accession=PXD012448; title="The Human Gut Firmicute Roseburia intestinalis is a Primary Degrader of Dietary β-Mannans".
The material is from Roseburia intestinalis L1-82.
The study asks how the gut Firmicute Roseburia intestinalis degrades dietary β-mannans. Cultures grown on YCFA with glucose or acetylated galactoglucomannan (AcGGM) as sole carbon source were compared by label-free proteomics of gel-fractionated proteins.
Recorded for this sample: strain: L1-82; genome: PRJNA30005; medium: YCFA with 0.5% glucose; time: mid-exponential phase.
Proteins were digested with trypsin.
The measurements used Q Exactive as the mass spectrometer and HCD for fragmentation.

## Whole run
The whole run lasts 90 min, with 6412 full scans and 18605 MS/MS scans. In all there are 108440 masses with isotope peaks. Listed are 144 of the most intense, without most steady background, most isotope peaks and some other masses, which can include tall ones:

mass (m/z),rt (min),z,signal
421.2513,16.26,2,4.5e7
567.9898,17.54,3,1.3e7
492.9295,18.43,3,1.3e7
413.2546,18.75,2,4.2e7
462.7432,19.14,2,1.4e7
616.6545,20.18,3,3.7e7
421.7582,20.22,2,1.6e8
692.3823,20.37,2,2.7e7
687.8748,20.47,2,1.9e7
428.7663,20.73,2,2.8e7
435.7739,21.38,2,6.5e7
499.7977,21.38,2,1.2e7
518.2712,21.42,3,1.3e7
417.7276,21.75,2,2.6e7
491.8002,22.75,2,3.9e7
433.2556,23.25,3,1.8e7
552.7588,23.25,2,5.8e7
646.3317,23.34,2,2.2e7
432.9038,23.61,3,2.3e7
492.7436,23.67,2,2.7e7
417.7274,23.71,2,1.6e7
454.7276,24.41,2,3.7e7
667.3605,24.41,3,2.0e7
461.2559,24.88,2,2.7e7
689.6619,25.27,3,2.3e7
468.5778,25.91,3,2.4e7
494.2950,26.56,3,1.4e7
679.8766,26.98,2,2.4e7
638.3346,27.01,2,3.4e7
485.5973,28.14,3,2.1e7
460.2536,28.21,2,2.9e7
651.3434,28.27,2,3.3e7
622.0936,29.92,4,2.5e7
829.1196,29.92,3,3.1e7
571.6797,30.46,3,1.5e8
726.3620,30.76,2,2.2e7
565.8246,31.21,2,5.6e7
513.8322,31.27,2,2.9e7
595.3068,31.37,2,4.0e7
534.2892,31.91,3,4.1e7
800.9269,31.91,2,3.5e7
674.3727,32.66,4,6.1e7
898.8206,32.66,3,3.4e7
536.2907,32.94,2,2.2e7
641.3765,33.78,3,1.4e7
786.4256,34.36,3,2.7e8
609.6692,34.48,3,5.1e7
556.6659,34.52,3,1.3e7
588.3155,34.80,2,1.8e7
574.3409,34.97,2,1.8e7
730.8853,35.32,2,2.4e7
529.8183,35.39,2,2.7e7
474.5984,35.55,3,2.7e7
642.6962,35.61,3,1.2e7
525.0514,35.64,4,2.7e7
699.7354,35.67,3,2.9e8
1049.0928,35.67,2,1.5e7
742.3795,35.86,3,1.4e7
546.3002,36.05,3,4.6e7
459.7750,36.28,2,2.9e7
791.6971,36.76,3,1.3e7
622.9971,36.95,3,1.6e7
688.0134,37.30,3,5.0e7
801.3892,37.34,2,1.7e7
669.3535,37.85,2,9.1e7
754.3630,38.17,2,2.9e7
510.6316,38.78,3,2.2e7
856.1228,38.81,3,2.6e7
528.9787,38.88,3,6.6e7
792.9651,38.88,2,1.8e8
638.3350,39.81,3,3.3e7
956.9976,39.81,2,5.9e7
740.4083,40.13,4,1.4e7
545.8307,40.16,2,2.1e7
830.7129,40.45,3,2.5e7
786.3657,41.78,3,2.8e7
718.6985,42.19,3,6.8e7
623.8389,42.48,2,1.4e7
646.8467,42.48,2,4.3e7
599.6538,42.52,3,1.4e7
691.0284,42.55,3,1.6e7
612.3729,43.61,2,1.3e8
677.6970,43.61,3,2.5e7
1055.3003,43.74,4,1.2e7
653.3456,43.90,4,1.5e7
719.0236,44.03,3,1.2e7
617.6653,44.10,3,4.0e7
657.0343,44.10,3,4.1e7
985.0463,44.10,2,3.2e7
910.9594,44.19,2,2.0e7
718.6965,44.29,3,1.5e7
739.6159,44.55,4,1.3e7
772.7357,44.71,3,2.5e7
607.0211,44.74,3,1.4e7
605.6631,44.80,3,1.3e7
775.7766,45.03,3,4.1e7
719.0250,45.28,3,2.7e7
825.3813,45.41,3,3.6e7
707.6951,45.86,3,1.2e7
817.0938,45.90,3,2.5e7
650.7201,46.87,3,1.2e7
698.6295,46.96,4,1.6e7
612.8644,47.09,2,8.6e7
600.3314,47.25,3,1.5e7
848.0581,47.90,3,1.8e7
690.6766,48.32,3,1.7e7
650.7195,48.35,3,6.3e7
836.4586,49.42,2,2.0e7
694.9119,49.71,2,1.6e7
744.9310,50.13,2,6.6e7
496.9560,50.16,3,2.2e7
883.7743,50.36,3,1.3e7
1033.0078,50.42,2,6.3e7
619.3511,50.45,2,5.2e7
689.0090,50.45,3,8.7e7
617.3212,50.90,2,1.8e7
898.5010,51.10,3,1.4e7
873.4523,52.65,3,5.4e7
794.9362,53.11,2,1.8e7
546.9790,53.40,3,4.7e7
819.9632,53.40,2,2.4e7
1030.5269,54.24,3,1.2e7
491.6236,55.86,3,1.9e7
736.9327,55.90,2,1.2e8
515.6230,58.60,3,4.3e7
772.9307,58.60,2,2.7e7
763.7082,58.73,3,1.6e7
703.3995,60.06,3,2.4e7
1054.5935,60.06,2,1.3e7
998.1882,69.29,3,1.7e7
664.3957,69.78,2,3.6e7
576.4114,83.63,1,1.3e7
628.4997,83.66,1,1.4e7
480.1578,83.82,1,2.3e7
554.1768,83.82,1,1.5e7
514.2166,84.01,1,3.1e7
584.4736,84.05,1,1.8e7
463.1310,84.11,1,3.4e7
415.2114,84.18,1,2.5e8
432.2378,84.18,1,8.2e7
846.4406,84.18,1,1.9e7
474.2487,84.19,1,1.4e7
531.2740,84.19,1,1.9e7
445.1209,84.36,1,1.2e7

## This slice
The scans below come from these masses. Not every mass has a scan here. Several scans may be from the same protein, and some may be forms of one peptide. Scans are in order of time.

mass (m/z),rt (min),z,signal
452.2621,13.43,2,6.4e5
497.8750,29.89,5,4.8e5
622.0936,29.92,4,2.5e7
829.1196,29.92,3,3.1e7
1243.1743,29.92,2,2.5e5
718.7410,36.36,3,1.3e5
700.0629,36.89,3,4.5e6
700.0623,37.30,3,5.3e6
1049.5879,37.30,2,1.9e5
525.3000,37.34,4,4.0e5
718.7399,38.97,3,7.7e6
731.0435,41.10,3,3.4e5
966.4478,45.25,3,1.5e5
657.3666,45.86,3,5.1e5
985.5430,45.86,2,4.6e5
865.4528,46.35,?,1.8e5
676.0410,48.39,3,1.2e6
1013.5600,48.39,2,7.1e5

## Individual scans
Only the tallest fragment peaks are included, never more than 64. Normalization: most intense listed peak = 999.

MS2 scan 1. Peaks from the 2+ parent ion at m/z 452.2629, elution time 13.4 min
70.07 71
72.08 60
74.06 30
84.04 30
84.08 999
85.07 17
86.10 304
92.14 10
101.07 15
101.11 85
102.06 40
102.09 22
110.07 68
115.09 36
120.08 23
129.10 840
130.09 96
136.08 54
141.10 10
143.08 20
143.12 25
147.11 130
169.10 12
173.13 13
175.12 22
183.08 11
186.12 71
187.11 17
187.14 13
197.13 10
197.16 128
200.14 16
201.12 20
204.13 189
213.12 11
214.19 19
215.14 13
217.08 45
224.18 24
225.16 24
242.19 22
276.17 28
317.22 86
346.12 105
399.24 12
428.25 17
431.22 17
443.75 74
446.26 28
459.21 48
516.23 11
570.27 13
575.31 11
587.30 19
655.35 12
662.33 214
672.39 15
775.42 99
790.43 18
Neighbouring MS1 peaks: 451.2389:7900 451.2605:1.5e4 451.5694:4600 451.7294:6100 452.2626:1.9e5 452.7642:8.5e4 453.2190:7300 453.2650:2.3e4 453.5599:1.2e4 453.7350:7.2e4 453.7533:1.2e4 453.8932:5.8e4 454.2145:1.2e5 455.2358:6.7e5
Potential peptides:
- KISEEIGK - firm
Matched peaks:
* 84.04 = immonium E-H2O
* 84.08 = immonium K-NH3
* 86.10 = immonium L/I
* 101.11 = a1
* 102.06 = immonium E
* 129.10 = y1-H2O
* 130.09 = y1-NH3
* 147.11 = y1
* 186.12 = y2-H2O
* 187.11 = y2-NH3
* 204.13 = y2
* 214.19 = a2
* 224.18 = b2-H2O
* 225.16 = b2-NH3
* 242.19 = b2
* 317.22 = y3
* 346.12 = SEE internal
* 428.25 = y4-H2O
* 443.75 = precursor-NH3++
* 446.26 = y4
* 459.21 = ISEE internal
* 570.27 = b5-NH3
* 575.31 = y5
* 587.30 = b5
* 662.33 = y6
* 775.42 = y7

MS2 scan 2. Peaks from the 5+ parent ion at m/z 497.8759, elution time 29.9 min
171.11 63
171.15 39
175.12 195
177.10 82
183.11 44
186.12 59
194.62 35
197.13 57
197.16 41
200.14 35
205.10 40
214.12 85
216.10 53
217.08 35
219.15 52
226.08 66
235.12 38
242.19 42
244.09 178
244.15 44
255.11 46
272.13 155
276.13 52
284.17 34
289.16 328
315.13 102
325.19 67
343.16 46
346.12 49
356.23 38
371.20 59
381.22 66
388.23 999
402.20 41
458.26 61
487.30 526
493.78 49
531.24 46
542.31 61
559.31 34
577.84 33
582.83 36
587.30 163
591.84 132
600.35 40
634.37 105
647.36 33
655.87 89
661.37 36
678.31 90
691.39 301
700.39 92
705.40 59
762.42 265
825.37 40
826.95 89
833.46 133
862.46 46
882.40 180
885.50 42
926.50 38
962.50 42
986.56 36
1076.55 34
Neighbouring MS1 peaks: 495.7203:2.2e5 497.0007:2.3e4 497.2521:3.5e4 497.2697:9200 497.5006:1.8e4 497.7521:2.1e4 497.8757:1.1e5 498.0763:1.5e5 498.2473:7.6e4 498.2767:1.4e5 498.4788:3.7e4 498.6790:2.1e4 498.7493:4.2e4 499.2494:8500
Potential peptides:
- KISEEIGKTPVQVNEAAGFVVNR - firm
Matched peaks:
* 171.11 = IG internal
* 175.12 = y1
* 177.10 = GF-CO internal
* 186.12 = GK internal
* 194.62 = y3++
* 197.13 = PV internal
* 205.10 = GF internal
* 214.12 = VN internal
* 216.10 = NE-CO internal
* 217.08 = SE internal
* 226.08 = NE-H2O internal
* 242.19 = b2
* 244.09 = NE internal
* 244.15 = y4++
* 272.13 = y2-NH3
* 276.13 = AGF internal
* 289.16 = y2
* 315.13 = NEA internal
* 325.19 = PVQ internal
* 343.16 = VNE internal
* 346.12 = SEE internal
* 371.20 = y3-NH3
* 388.23 = y3
* 458.26 = b4
* 487.30 = y4
* 493.78 = b9++
* 542.31 = b10++
* 559.31 = a5
* 582.83 = b11-H2O++
* 587.30 = b5
* 591.84 = b11++
* 634.37 = y5
* 647.36 = b12-NH3++
* 655.87 = b12++
* 691.39 = y6
* 700.39 = b6
* 705.40 = b13++
* 762.42 = y7
* 826.95 = b15++
* 833.46 = y8
* 862.46 = b16++
* 885.50 = b8
* 926.50 = b18++
* 962.50 = y9
* 986.56 = b9
* 1076.55 = y10

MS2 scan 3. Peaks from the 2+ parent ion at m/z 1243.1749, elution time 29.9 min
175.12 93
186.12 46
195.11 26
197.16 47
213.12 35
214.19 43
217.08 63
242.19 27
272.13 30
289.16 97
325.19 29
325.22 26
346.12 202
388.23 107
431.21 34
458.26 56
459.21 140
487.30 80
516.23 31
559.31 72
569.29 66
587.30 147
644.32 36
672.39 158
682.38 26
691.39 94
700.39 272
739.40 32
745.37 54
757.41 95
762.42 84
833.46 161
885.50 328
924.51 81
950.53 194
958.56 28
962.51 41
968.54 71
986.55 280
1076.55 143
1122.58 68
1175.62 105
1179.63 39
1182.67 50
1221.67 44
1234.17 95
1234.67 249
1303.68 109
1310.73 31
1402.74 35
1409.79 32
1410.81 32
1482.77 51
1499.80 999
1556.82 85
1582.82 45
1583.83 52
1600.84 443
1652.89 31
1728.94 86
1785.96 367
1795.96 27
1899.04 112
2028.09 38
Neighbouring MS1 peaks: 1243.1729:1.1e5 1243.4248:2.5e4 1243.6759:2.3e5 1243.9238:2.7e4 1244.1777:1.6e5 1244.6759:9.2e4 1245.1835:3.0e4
Same neutral mass as scan 2, at another charge and at about the same time. Shared peaks include that scan's y2, y3, y4, y6, y7, y8, y9 and y10.
Potential peptides:
- KISEEIGKTPVQVNEAAGFVVNR - firm
Matched peaks:
* 175.12 = y1
* 186.12 = GK internal
* 214.19 = a2
* 217.08 = SE internal
* 242.19 = b2
* 272.13 = y2-NH3
* 289.16 = y2
* 325.19 = PVQ internal
* 346.12 = SEE internal
* 388.23 = y3
* 458.26 = b4
* 459.21 = ISEE internal
* 487.30 = y4
* 559.31 = a5
* 569.29 = b5-H2O
* 587.30 = b5
* 672.39 = a6
* 682.38 = b6-H2O
* 691.39 = y6
* 700.39 = b6
* 739.40 = b7-H2O
* 757.41 = b7
* 762.42 = y7
* 833.46 = y8
* 885.50 = b8
* 958.56 = a9
* 962.51 = y9
* 968.54 = b9-H2O
* 986.55 = b9
* 1076.55 = y10
* 1122.58 = y21++
* 1175.62 = y11
* 1182.67 = b11
* 1234.17 = precursor-H2O++
* 1234.67 = precursor-NH3++
* 1303.68 = y12
* 1310.73 = b12
* 1402.74 = y13
* 1409.79 = b13
* 1410.81 = b13 13C
* 1482.77 = y14-NH3
* 1499.80 = y14
* 1582.82 = y15-H2O
* 1583.83 = y15-NH3
* 1600.84 = y15
* 1652.89 = b15
* 1728.94 = y16
* 1785.96 = y17
* 1899.04 = y18
* 2028.09 = y19

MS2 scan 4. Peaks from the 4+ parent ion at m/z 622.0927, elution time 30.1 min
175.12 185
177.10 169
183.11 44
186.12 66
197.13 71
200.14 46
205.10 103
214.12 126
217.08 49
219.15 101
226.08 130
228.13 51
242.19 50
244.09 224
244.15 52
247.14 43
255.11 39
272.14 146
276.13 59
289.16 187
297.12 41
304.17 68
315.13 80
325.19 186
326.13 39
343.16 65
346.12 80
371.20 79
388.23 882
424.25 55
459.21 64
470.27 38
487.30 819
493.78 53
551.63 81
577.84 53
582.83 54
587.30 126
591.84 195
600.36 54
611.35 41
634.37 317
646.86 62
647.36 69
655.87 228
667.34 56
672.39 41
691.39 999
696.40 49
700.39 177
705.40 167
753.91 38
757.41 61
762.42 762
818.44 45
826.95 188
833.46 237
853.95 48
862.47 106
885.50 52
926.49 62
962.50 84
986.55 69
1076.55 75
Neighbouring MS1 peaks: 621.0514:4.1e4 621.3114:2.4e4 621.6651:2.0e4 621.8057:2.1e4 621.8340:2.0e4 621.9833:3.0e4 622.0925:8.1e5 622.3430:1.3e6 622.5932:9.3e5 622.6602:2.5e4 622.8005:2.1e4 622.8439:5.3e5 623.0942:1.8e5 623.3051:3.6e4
The same neutral mass as scan 2, at another charge and at about the same time. The peaks in common include that scan's y4, y4++, y5, y6, y7, y8, y9 and y10.
Potential peptides:
- KISEEIGKTPVQVNEAAGFVVNR - firm
Matched peaks:
* 175.12 = y1
* 177.10 = GF-CO internal
* 186.12 = GK internal
* 197.13 = PV internal
* 200.14 = VQ-CO internal
* 205.10 = GF internal
* 214.12 = VN internal
* 217.08 = SE internal
* 219.15 = FV-CO internal
* 226.08 = NE-H2O internal
* 228.13 = VQ internal
* 242.19 = b2
* 244.09 = NE internal
* 244.15 = y4++
* 247.14 = FV internal
* 272.14 = y2-NH3
* 276.13 = AGF internal
* 289.16 = y2
* 297.12 = NEA-H2O internal
* 304.17 = GFV internal
* 315.13 = NEA internal
* 325.19 = PVQ internal
* 343.16 = VNE internal
* 346.12 = SEE internal
* 371.20 = y3-NH3
* 388.23 = y3
* 424.25 = PVQV internal
* 459.21 = ISEE internal
* 470.27 = y4-NH3
* 487.30 = y4
* 493.78 = b9++
* 551.63 = b15+++
* 582.83 = b11-H2O++
* 587.30 = b5
* 591.84 = b11++
* 634.37 = y5
* 646.86 = b12-H2O++
* 647.36 = b12-NH3++
* 655.87 = b12++
* 667.34 = PVQVNE internal
* 672.39 = a6
* 691.39 = y6
* 696.40 = b13-H2O++
* 700.39 = b6
* 705.40 = b13++
* 753.91 = b14-NH3++
* 757.41 = b7
* 762.42 = y7
* 818.44 = b15-NH3++
* 826.95 = b15++
* 833.46 = y8
* 853.95 = b16-NH3++
* 862.47 = b16++
* 885.50 = b8
* 926.49 = b18++
* 962.50 = y9
* 986.55 = b9
* 1076.55 = y10

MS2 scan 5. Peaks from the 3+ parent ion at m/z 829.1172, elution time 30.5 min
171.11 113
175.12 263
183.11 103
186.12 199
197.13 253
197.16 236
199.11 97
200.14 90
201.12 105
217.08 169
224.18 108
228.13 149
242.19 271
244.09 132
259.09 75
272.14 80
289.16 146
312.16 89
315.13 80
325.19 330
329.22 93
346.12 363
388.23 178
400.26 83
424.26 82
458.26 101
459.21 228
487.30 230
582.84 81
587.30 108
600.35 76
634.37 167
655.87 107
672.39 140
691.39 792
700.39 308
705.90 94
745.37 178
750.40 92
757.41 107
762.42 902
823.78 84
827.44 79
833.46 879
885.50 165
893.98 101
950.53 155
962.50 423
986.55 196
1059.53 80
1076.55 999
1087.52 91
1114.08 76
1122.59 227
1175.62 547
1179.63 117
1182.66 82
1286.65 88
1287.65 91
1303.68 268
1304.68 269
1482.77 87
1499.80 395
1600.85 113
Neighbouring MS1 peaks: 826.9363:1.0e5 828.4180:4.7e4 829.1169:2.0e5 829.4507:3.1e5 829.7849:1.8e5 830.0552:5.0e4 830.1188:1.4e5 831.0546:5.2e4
The same neutral mass as scan 3, in a different charge state. The peaks in common include that scan's y8, y9, y10, y11, y12, y14, y15 and y21++.
Potential peptides:
- KISEEIGKTPVQVNEAAGFVVNR - firm
Matched peaks:
* 171.11 = IG internal
* 175.12 = y1
* 183.11 = IS-H2O internal
* 186.12 = GK internal
* 197.13 = PV internal
* 199.11 = TP internal
* 200.14 = VQ-CO internal
* 201.12 = IS internal
* 217.08 = SE internal
* 224.18 = b2-H2O
* 228.13 = VQ internal
* 242.19 = b2
* 244.09 = NE internal
* 259.09 = EE internal
* 272.14 = y2-NH3
* 289.16 = y2
* 315.13 = NEA internal
* 325.19 = PVQ internal
* 329.22 = b3
* 346.12 = SEE internal
* 388.23 = y3
* 400.26 = IGKT internal
* 424.26 = PVQV internal
* 458.26 = b4
* 459.21 = ISEE internal
* 487.30 = y4
* 582.84 = b11-H2O++
* 587.30 = b5
* 634.37 = y5
* 655.87 = b12++
* 672.39 = a6
* 691.39 = y6
* 700.39 = b6
* 750.40 = y14++
* 757.41 = b7
* 762.42 = y7
* 833.46 = y8
* 885.50 = b8
* 962.50 = y9
* 986.55 = b9
* 1059.53 = y10-NH3
* 1076.55 = y10
* 1114.08 = y21-NH3++
* 1122.59 = y21++
* 1175.62 = y11
* 1182.66 = b11
* 1286.65 = y12-NH3
* 1287.65 = y12-NH3 13C
* 1303.68 = y12
* 1304.68 = y12 13C
* 1482.77 = y14-NH3
* 1499.80 = y14
* 1600.85 = y15

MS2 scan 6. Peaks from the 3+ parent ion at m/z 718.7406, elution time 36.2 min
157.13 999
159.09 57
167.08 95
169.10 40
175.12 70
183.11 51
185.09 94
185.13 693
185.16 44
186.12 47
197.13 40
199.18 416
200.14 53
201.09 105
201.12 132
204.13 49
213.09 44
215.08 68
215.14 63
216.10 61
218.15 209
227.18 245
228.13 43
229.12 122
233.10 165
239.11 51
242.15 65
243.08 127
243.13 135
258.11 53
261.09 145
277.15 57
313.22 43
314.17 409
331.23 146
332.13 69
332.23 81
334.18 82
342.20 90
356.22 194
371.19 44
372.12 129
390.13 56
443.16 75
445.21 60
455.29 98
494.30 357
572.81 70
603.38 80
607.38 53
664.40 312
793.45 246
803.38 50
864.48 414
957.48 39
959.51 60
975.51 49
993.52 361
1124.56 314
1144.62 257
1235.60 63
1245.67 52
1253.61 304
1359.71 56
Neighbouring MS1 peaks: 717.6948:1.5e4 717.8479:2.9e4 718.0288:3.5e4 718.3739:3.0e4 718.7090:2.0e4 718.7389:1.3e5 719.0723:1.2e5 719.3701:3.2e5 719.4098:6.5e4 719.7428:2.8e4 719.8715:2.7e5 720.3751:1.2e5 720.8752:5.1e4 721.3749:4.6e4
Potential peptides:
- LIEVIAGVNTPDETVSAIKK[Carbamidomethyl] - speculative
- LIEVIAGVNTPDETVSAIK[Carbamidomethyl]K - speculative
Matched peaks, taking the likeliest candidate:
* 186.12 = y1-H2O
* 199.18 = a2
* 204.13 = y1
* 227.18 = b2
* 332.23 = y2
* 356.22 = b3
* 455.29 = b4
* 572.81 = y10++
* 603.38 = y5
* 1144.62 = y10
* 1245.67 = y11
* 1359.71 = y12

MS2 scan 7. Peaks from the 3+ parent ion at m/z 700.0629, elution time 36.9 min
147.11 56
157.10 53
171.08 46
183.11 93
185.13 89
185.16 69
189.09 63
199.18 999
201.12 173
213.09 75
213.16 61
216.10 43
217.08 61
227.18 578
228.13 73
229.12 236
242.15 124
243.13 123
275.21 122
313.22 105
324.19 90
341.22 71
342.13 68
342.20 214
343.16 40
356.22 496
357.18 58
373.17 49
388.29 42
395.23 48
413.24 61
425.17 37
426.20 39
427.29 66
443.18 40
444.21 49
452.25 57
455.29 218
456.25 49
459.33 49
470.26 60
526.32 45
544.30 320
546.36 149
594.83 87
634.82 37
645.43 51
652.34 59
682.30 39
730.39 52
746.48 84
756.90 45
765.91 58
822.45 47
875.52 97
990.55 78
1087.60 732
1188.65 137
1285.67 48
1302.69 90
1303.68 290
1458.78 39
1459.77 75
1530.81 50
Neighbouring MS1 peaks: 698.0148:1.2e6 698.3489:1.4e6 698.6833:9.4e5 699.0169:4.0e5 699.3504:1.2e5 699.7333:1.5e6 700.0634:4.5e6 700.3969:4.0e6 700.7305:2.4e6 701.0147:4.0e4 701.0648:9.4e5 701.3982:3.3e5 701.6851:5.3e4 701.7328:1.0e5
Potential peptides:
- LIEVIAGVN[Deamidated]TPDETVSAIKK - firm
Matched peaks:
* 147.11 = y1
* 157.10 = GV internal
* 183.11 = TV-H2O internal
* 185.13 = IA internal
* 185.16 = VI-CO internal
* 189.09 = N[Deamidated]T-CO internal
* 199.18 = a2
* 201.12 = TV internal
* 213.09 = PD internal
* 213.16 = VI internal
* 217.08 = N[Deamidated]T internal
* 227.18 = b2
* 228.13 = AGV internal
* 229.12 = EV internal
* 242.15 = IAG internal
* 243.13 = IE internal
* 275.21 = y2
* 313.22 = AIK internal
* 324.19 = IEV-H2O internal
* 341.22 = VIAG internal
* 342.13 = PDE internal
* 342.20 = IEV internal
* 343.16 = AGVN[Deamidated] internal
* 356.22 = b3
* 373.17 = GVN[Deamidated]T internal
* 388.29 = y3
* 413.24 = EVIA internal
* 427.29 = a4
* 443.18 = TPDE internal
* 455.29 = b4
* 459.33 = y4
* 544.30 = y10++
* 546.36 = y5
* 594.83 = y11++
* 645.43 = y6
* 652.34 = y12++
* 730.39 = y14++
* 746.48 = y7
* 756.90 = y15-H2O++
* 765.91 = y15++
* 822.45 = y16++
* 875.52 = y8
* 990.55 = y9
* 1087.60 = y10
* 1188.65 = y11
* 1285.67 = y12-H2O
* 1303.68 = y12
* 1459.77 = y14
* 1530.81 = y15

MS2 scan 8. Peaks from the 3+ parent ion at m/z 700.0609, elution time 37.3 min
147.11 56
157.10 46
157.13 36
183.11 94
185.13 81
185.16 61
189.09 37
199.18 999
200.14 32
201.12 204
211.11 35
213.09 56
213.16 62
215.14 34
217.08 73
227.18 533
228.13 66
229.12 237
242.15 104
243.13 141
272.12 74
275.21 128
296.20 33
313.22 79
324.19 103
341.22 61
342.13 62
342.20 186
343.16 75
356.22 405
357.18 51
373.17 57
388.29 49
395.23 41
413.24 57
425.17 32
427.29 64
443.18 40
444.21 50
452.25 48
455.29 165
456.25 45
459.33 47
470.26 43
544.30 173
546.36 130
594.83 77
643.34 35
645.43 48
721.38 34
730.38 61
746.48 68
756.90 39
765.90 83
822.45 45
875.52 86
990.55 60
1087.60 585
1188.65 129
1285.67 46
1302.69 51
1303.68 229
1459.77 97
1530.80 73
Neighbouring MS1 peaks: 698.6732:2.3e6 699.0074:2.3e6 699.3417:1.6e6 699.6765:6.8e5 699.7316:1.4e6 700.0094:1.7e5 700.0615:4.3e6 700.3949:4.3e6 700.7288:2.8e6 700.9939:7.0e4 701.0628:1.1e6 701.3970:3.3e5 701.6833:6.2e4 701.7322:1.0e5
Same precursor as scan 7 and at about the same time. Shared peaks include that scan's y11, y11++, y12, y14, y14++, y15, y15++ and y16++.
Potential peptides:
- LIEVIAGVN[Deamidated]TPDETVSAIKK - firm
Matched peaks:
* 147.11 = y1
* 157.10 = GV internal
* 157.13 = IA-CO internal
* 183.11 = TV-H2O internal
* 185.13 = IA internal
* 185.16 = VI-CO internal
* 189.09 = N[Deamidated]T-CO internal
* 199.18 = a2
* 201.12 = TV internal
* 211.11 = EV-H2O internal
* 213.09 = PD internal
* 213.16 = VI internal
* 215.14 = IE-CO internal
* 217.08 = N[Deamidated]T internal
* 227.18 = b2
* 228.13 = AGV internal
* 229.12 = EV internal
* 242.15 = IAG internal
* 243.13 = IE internal
* 272.12 = GVN[Deamidated] internal
* 275.21 = y2
* 313.22 = AIK internal
* 324.19 = IEV-H2O internal
* 341.22 = VIAG internal
* 342.13 = PDE internal
* 342.20 = IEV internal
* 343.16 = AGVN[Deamidated] internal
* 356.22 = b3
* 373.17 = GVN[Deamidated]T internal
* 388.29 = y3
* 413.24 = EVIA internal
* 427.29 = a4
* 443.18 = TPDE internal
* 455.29 = b4
* 459.33 = y4
* 544.30 = y10++
* 546.36 = y5
* 594.83 = y11++
* 643.34 = y12-H2O++
* 645.43 = y6
* 721.38 = y14-H2O++
* 730.38 = y14++
* 746.48 = y7
* 756.90 = y15-H2O++
* 765.90 = y15++
* 822.45 = y16++
* 875.52 = y8
* 990.55 = y9
* 1087.60 = y10
* 1188.65 = y11
* 1285.67 = y12-H2O
* 1303.68 = y12
* 1459.77 = y14
* 1530.80 = y15

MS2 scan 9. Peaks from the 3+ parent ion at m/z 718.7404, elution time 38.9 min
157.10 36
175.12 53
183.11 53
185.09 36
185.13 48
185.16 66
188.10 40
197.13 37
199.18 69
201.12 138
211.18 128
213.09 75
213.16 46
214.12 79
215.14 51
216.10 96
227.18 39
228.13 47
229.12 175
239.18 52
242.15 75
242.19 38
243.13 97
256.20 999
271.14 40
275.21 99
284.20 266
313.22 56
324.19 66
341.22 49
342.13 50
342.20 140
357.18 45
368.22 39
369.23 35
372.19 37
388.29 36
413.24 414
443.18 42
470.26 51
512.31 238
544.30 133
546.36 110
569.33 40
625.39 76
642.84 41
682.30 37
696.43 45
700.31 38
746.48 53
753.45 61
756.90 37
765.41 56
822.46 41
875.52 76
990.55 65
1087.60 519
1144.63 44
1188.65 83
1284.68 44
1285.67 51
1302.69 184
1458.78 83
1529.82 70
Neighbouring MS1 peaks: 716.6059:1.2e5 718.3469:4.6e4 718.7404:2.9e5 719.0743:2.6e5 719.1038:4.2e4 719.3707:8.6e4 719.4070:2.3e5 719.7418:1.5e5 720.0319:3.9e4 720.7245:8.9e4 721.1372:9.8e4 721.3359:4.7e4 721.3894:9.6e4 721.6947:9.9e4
Relative to scan 7, this peptide measures about 56.03 Da heavier. The peaks in common include scan 7's y3, y5, y7, y8, y9, y10, y10++ and y11.
Potential peptides:
- [Carbamidomethyl]-LIEVIAGVNTPDETVSAIKK - fair
Matched peaks:
* 157.10 = GV internal
* 183.11 = TV-H2O internal
* 185.09 = PD-CO internal
* 185.13 = IA internal
* 185.16 = VI-CO internal
* 188.10 = NT-CO internal
* 201.12 = TV internal
* 213.09 = PD internal
* 213.16 = VI internal
* 214.12 = VN internal
* 215.14 = IE-CO internal
* 216.10 = NT internal
* 228.13 = AGV internal
* 229.12 = EV internal
* 242.15 = IAG internal
* 242.19 = IK internal
* 243.13 = IE internal
* 256.20 = a2
* 271.14 = GVN internal
* 275.21 = y2
* 284.20 = b2
* 313.22 = AIK internal
* 324.19 = IEV-H2O internal
* 341.22 = VIAG internal
* 342.13 = PDE internal
* 342.20 = IEV internal
* 372.19 = GVNT internal
* 388.29 = y3
* 413.24 = b3
* 443.18 = TPDE internal
* 512.31 = b4
* 544.30 = y10++
* 546.36 = y5
* 625.39 = b5
* 642.84 = y12-H2O++
* 696.43 = b6
* 746.48 = y7
* 753.45 = b7
* 756.90 = y15-NH3++
* 765.41 = y15++
* 875.52 = y8
* 990.55 = y9
* 1087.60 = y10
* 1188.65 = y11
* 1284.68 = y12-H2O
* 1285.67 = y12-NH3
* 1302.69 = y12
* 1458.78 = y14
* 1529.82 = y15

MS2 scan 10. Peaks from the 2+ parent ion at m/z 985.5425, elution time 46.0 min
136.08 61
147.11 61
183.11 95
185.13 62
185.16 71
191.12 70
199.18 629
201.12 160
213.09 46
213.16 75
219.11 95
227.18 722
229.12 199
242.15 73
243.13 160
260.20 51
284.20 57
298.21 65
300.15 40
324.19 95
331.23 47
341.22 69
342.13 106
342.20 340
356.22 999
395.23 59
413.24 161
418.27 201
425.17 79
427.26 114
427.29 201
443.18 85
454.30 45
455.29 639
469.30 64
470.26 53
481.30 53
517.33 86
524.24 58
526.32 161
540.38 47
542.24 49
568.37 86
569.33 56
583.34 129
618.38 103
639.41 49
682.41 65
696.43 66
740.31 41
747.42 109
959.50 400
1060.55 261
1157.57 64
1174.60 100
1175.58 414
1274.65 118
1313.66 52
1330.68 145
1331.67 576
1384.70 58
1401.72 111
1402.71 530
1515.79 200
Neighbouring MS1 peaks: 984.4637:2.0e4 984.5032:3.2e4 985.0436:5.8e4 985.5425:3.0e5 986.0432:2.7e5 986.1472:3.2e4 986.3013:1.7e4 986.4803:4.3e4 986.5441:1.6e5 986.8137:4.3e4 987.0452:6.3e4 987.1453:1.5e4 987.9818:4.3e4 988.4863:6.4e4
Against scan 8, the neutral mass is about 128.09 Da lighter. The peaks in common include that scan's b2, b3, b4 and y1. Moved by the same mass: scan 8's y3 to 260.20 (y2 here), y4 to 331.23 (y3 here), y5 to 418.27 (y4 here), y6 to 517.33 (y5 here), y7 to 618.38 (y6 here).
Potential peptides:
- LIEVIAGVN[Deamidated]TPDETVSAIK - firm
Matched peaks:
* 147.11 = y1
* 183.11 = TV-H2O internal
* 185.13 = IA internal
* 185.16 = VI-CO internal
* 199.18 = a2
* 201.12 = TV internal
* 213.09 = PD internal
* 213.16 = VI internal
* 227.18 = b2
* 229.12 = EV internal
* 242.15 = IAG internal
* 243.13 = IE internal
* 260.20 = y2
* 284.20 = VIA internal
* 324.19 = IEV-H2O internal
* 331.23 = y3
* 341.22 = VIAG internal
* 342.13 = PDE internal
* 342.20 = IEV internal
* 356.22 = b3
* 413.24 = EVIA internal
* 418.27 = y4
* 427.29 = a4
* 443.18 = TPDE internal
* 455.29 = b4
* 517.33 = y5
* 540.38 = a5
* 542.24 = PDETV internal
* 568.37 = b5
* 618.38 = y6
* 639.41 = b6
* 696.43 = b7
* 747.42 = y7
* 959.50 = y9
* 1060.55 = y10
* 1157.57 = y11-H2O
* 1175.58 = y11
* 1274.65 = y12
* 1313.66 = y13-H2O
* 1331.67 = y13
* 1384.70 = y14-H2O
* 1402.71 = y14
* 1515.79 = y15

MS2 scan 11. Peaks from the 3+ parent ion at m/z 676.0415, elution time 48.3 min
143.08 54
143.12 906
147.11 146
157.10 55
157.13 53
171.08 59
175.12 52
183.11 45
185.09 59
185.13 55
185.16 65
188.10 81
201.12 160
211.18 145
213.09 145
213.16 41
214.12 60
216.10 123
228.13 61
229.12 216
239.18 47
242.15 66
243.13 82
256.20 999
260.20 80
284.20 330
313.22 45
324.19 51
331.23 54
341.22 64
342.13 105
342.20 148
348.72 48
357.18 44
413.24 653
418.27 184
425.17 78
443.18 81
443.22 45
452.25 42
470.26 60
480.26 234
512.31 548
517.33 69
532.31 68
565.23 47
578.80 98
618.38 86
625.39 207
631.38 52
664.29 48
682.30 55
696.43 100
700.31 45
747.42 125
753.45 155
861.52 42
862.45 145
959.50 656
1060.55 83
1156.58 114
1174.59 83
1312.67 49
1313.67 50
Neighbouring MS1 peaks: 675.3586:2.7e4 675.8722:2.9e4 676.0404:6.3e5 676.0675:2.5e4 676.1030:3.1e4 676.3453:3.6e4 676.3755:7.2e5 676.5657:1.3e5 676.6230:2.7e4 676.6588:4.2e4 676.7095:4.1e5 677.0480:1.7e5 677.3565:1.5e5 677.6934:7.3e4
Compared with scan 10, this peptide measures about 56.03 Da heavier. The peaks in common include scan 10's y2, y3, y4, y5, y6, y7, y9 and y10.
Potential peptides:
- [Carbamidomethyl]-LIEVIAGVNTPDETVSAIK - fair
Matched peaks:
* 143.12 = a1
* 147.11 = y1
* 157.10 = GV internal
* 157.13 = IA-CO internal
* 185.09 = PD-CO internal
* 185.13 = IA internal
* 185.16 = VI-CO internal
* 188.10 = NT-CO internal
* 201.12 = y4-NH3++
* 213.09 = PD internal
* 213.16 = VI internal
* 214.12 = VN internal
* 216.10 = NT internal
* 228.13 = AGV internal
* 229.12 = EV internal
* 242.15 = IAG internal
* 243.13 = IE internal
* 256.20 = a2
* 260.20 = y2
* 284.20 = b2
* 313.22 = y3-H2O
* 324.19 = IEV-H2O internal
* 331.23 = y3
* 341.22 = VIAG internal
* 342.13 = PDE internal
* 342.20 = IEV internal
* 413.24 = b3
* 418.27 = y4
* 443.18 = TPDE internal
* 480.26 = y9++
* 512.31 = b4
* 517.33 = y5
* 578.80 = y11-H2O++
* 618.38 = y6
* 625.39 = b5
* 696.43 = b6
* 747.42 = y7
* 753.45 = b7
* 862.45 = y8
* 959.50 = y9
* 1060.55 = y10
* 1156.58 = y11-H2O
* 1174.59 = y11
* 1312.67 = y13-H2O
* 1313.67 = y13-NH3

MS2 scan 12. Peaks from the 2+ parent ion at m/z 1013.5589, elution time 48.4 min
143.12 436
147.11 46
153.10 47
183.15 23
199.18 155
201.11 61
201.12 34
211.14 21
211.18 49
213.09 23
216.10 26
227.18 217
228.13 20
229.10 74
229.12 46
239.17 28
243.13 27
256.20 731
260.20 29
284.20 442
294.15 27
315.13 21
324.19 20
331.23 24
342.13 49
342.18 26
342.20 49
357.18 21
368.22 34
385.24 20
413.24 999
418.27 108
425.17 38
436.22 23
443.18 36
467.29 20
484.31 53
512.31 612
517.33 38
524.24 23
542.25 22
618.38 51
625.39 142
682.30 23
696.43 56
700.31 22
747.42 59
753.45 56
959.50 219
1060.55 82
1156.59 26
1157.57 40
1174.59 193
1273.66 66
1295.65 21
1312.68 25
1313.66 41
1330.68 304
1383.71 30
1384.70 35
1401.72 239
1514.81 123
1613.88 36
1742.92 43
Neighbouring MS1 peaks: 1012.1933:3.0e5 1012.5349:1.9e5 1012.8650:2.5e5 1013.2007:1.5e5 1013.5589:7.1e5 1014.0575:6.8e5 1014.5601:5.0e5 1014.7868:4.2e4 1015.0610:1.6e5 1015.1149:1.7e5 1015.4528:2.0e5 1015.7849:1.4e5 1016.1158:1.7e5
Relative to scan 10, this peptide measures about 56.03 Da heavier. Shared peaks include that scan's y2, y3, y4, y5, y6, y7, y9 and y10. Moved by the same mass: that scan's y12 to 1330.68 (y13 here).
Potential peptides:
- [Carbamidomethyl]-LIEVIAGVNTPDETVSAIK - fair
Matched peaks:
* 143.12 = a1
* 147.11 = y1
* 201.12 = TV internal
* 213.09 = PD internal
* 216.10 = NT internal
* 228.13 = AGV internal
* 229.12 = EV internal
* 243.13 = IE internal
* 256.20 = a2
* 260.20 = y2
* 284.20 = b2
* 324.19 = IEV-H2O internal
* 331.23 = y3
* 342.13 = PDE internal
* 342.20 = IEV internal
* 385.24 = a3
* 413.24 = b3
* 418.27 = y4
* 443.18 = TPDE internal
* 484.31 = a4
* 512.31 = b4
* 517.33 = y5
* 542.25 = PDETV internal
* 618.38 = y6
* 625.39 = b5
* 696.43 = b6
* 747.42 = y7
* 753.45 = b7
* 959.50 = y9
* 1060.55 = y10
* 1156.59 = y11-H2O
* 1157.57 = y11-NH3
* 1174.59 = y11
* 1273.66 = y12
* 1312.68 = y13-H2O
* 1313.66 = y13-NH3
* 1330.68 = y13
* 1383.71 = y14-H2O
* 1384.70 = y14-NH3
* 1401.72 = y14
* 1514.81 = y15
* 1613.88 = y16
* 1742.92 = y17

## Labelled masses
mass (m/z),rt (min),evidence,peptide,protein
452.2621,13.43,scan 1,KISEEIGK,hbd
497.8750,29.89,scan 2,KISEEIGKTPVQVNEAAGFVVNR,hbd
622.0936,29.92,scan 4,KISEEIGKTPVQVNEAAGFVVNR,hbd
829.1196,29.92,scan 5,KISEEIGKTPVQVNEAAGFVVNR,hbd
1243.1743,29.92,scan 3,KISEEIGKTPVQVNEAAGFVVNR,hbd
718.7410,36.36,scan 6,LIEVIAGVNTPDETVSAIKK[Carbamidomethyl] (only a guess),"hbd, if the peptide is right"
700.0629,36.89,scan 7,LIEVIAGVN[Deamidated]TPDETVSAIKK,hbd
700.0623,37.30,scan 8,LIEVIAGVN[Deamidated]TPDETVSAIKK,hbd
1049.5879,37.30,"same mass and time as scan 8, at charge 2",LIEVIAGVN[Deamidated]TPDETVSAIKK,hbd
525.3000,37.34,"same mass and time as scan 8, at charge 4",LIEVIAGVN[Deamidated]TPDETVSAIKK,hbd
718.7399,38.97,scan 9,[Carbamidomethyl]-LIEVIAGVNTPDETVSAIKK (uncertain),"hbd, if the peptide is right"
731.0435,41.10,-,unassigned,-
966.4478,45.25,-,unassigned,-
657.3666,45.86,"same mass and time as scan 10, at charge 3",LIEVIAGVN[Deamidated]TPDETVSAIK,hbd
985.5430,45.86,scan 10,LIEVIAGVN[Deamidated]TPDETVSAIK,hbd
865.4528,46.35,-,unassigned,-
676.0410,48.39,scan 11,[Carbamidomethyl]-LIEVIAGVNTPDETVSAIK (uncertain),"hbd, if the peptide is right"
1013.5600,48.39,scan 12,[Carbamidomethyl]-LIEVIAGVNTPDETVSAIK (uncertain),"hbd, if the peptide is right"

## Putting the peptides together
- Scans 1, 2, 3, 4, 5, 7, 8 and 10: 4 peptides of 3-hydroxybutyryl-CoA dehydrogenase (hbd, A0AAQ2UA55). These scans cover residues 146-187 of its 290 residues. Scans 6, 9, 11 and 12 may belong here too.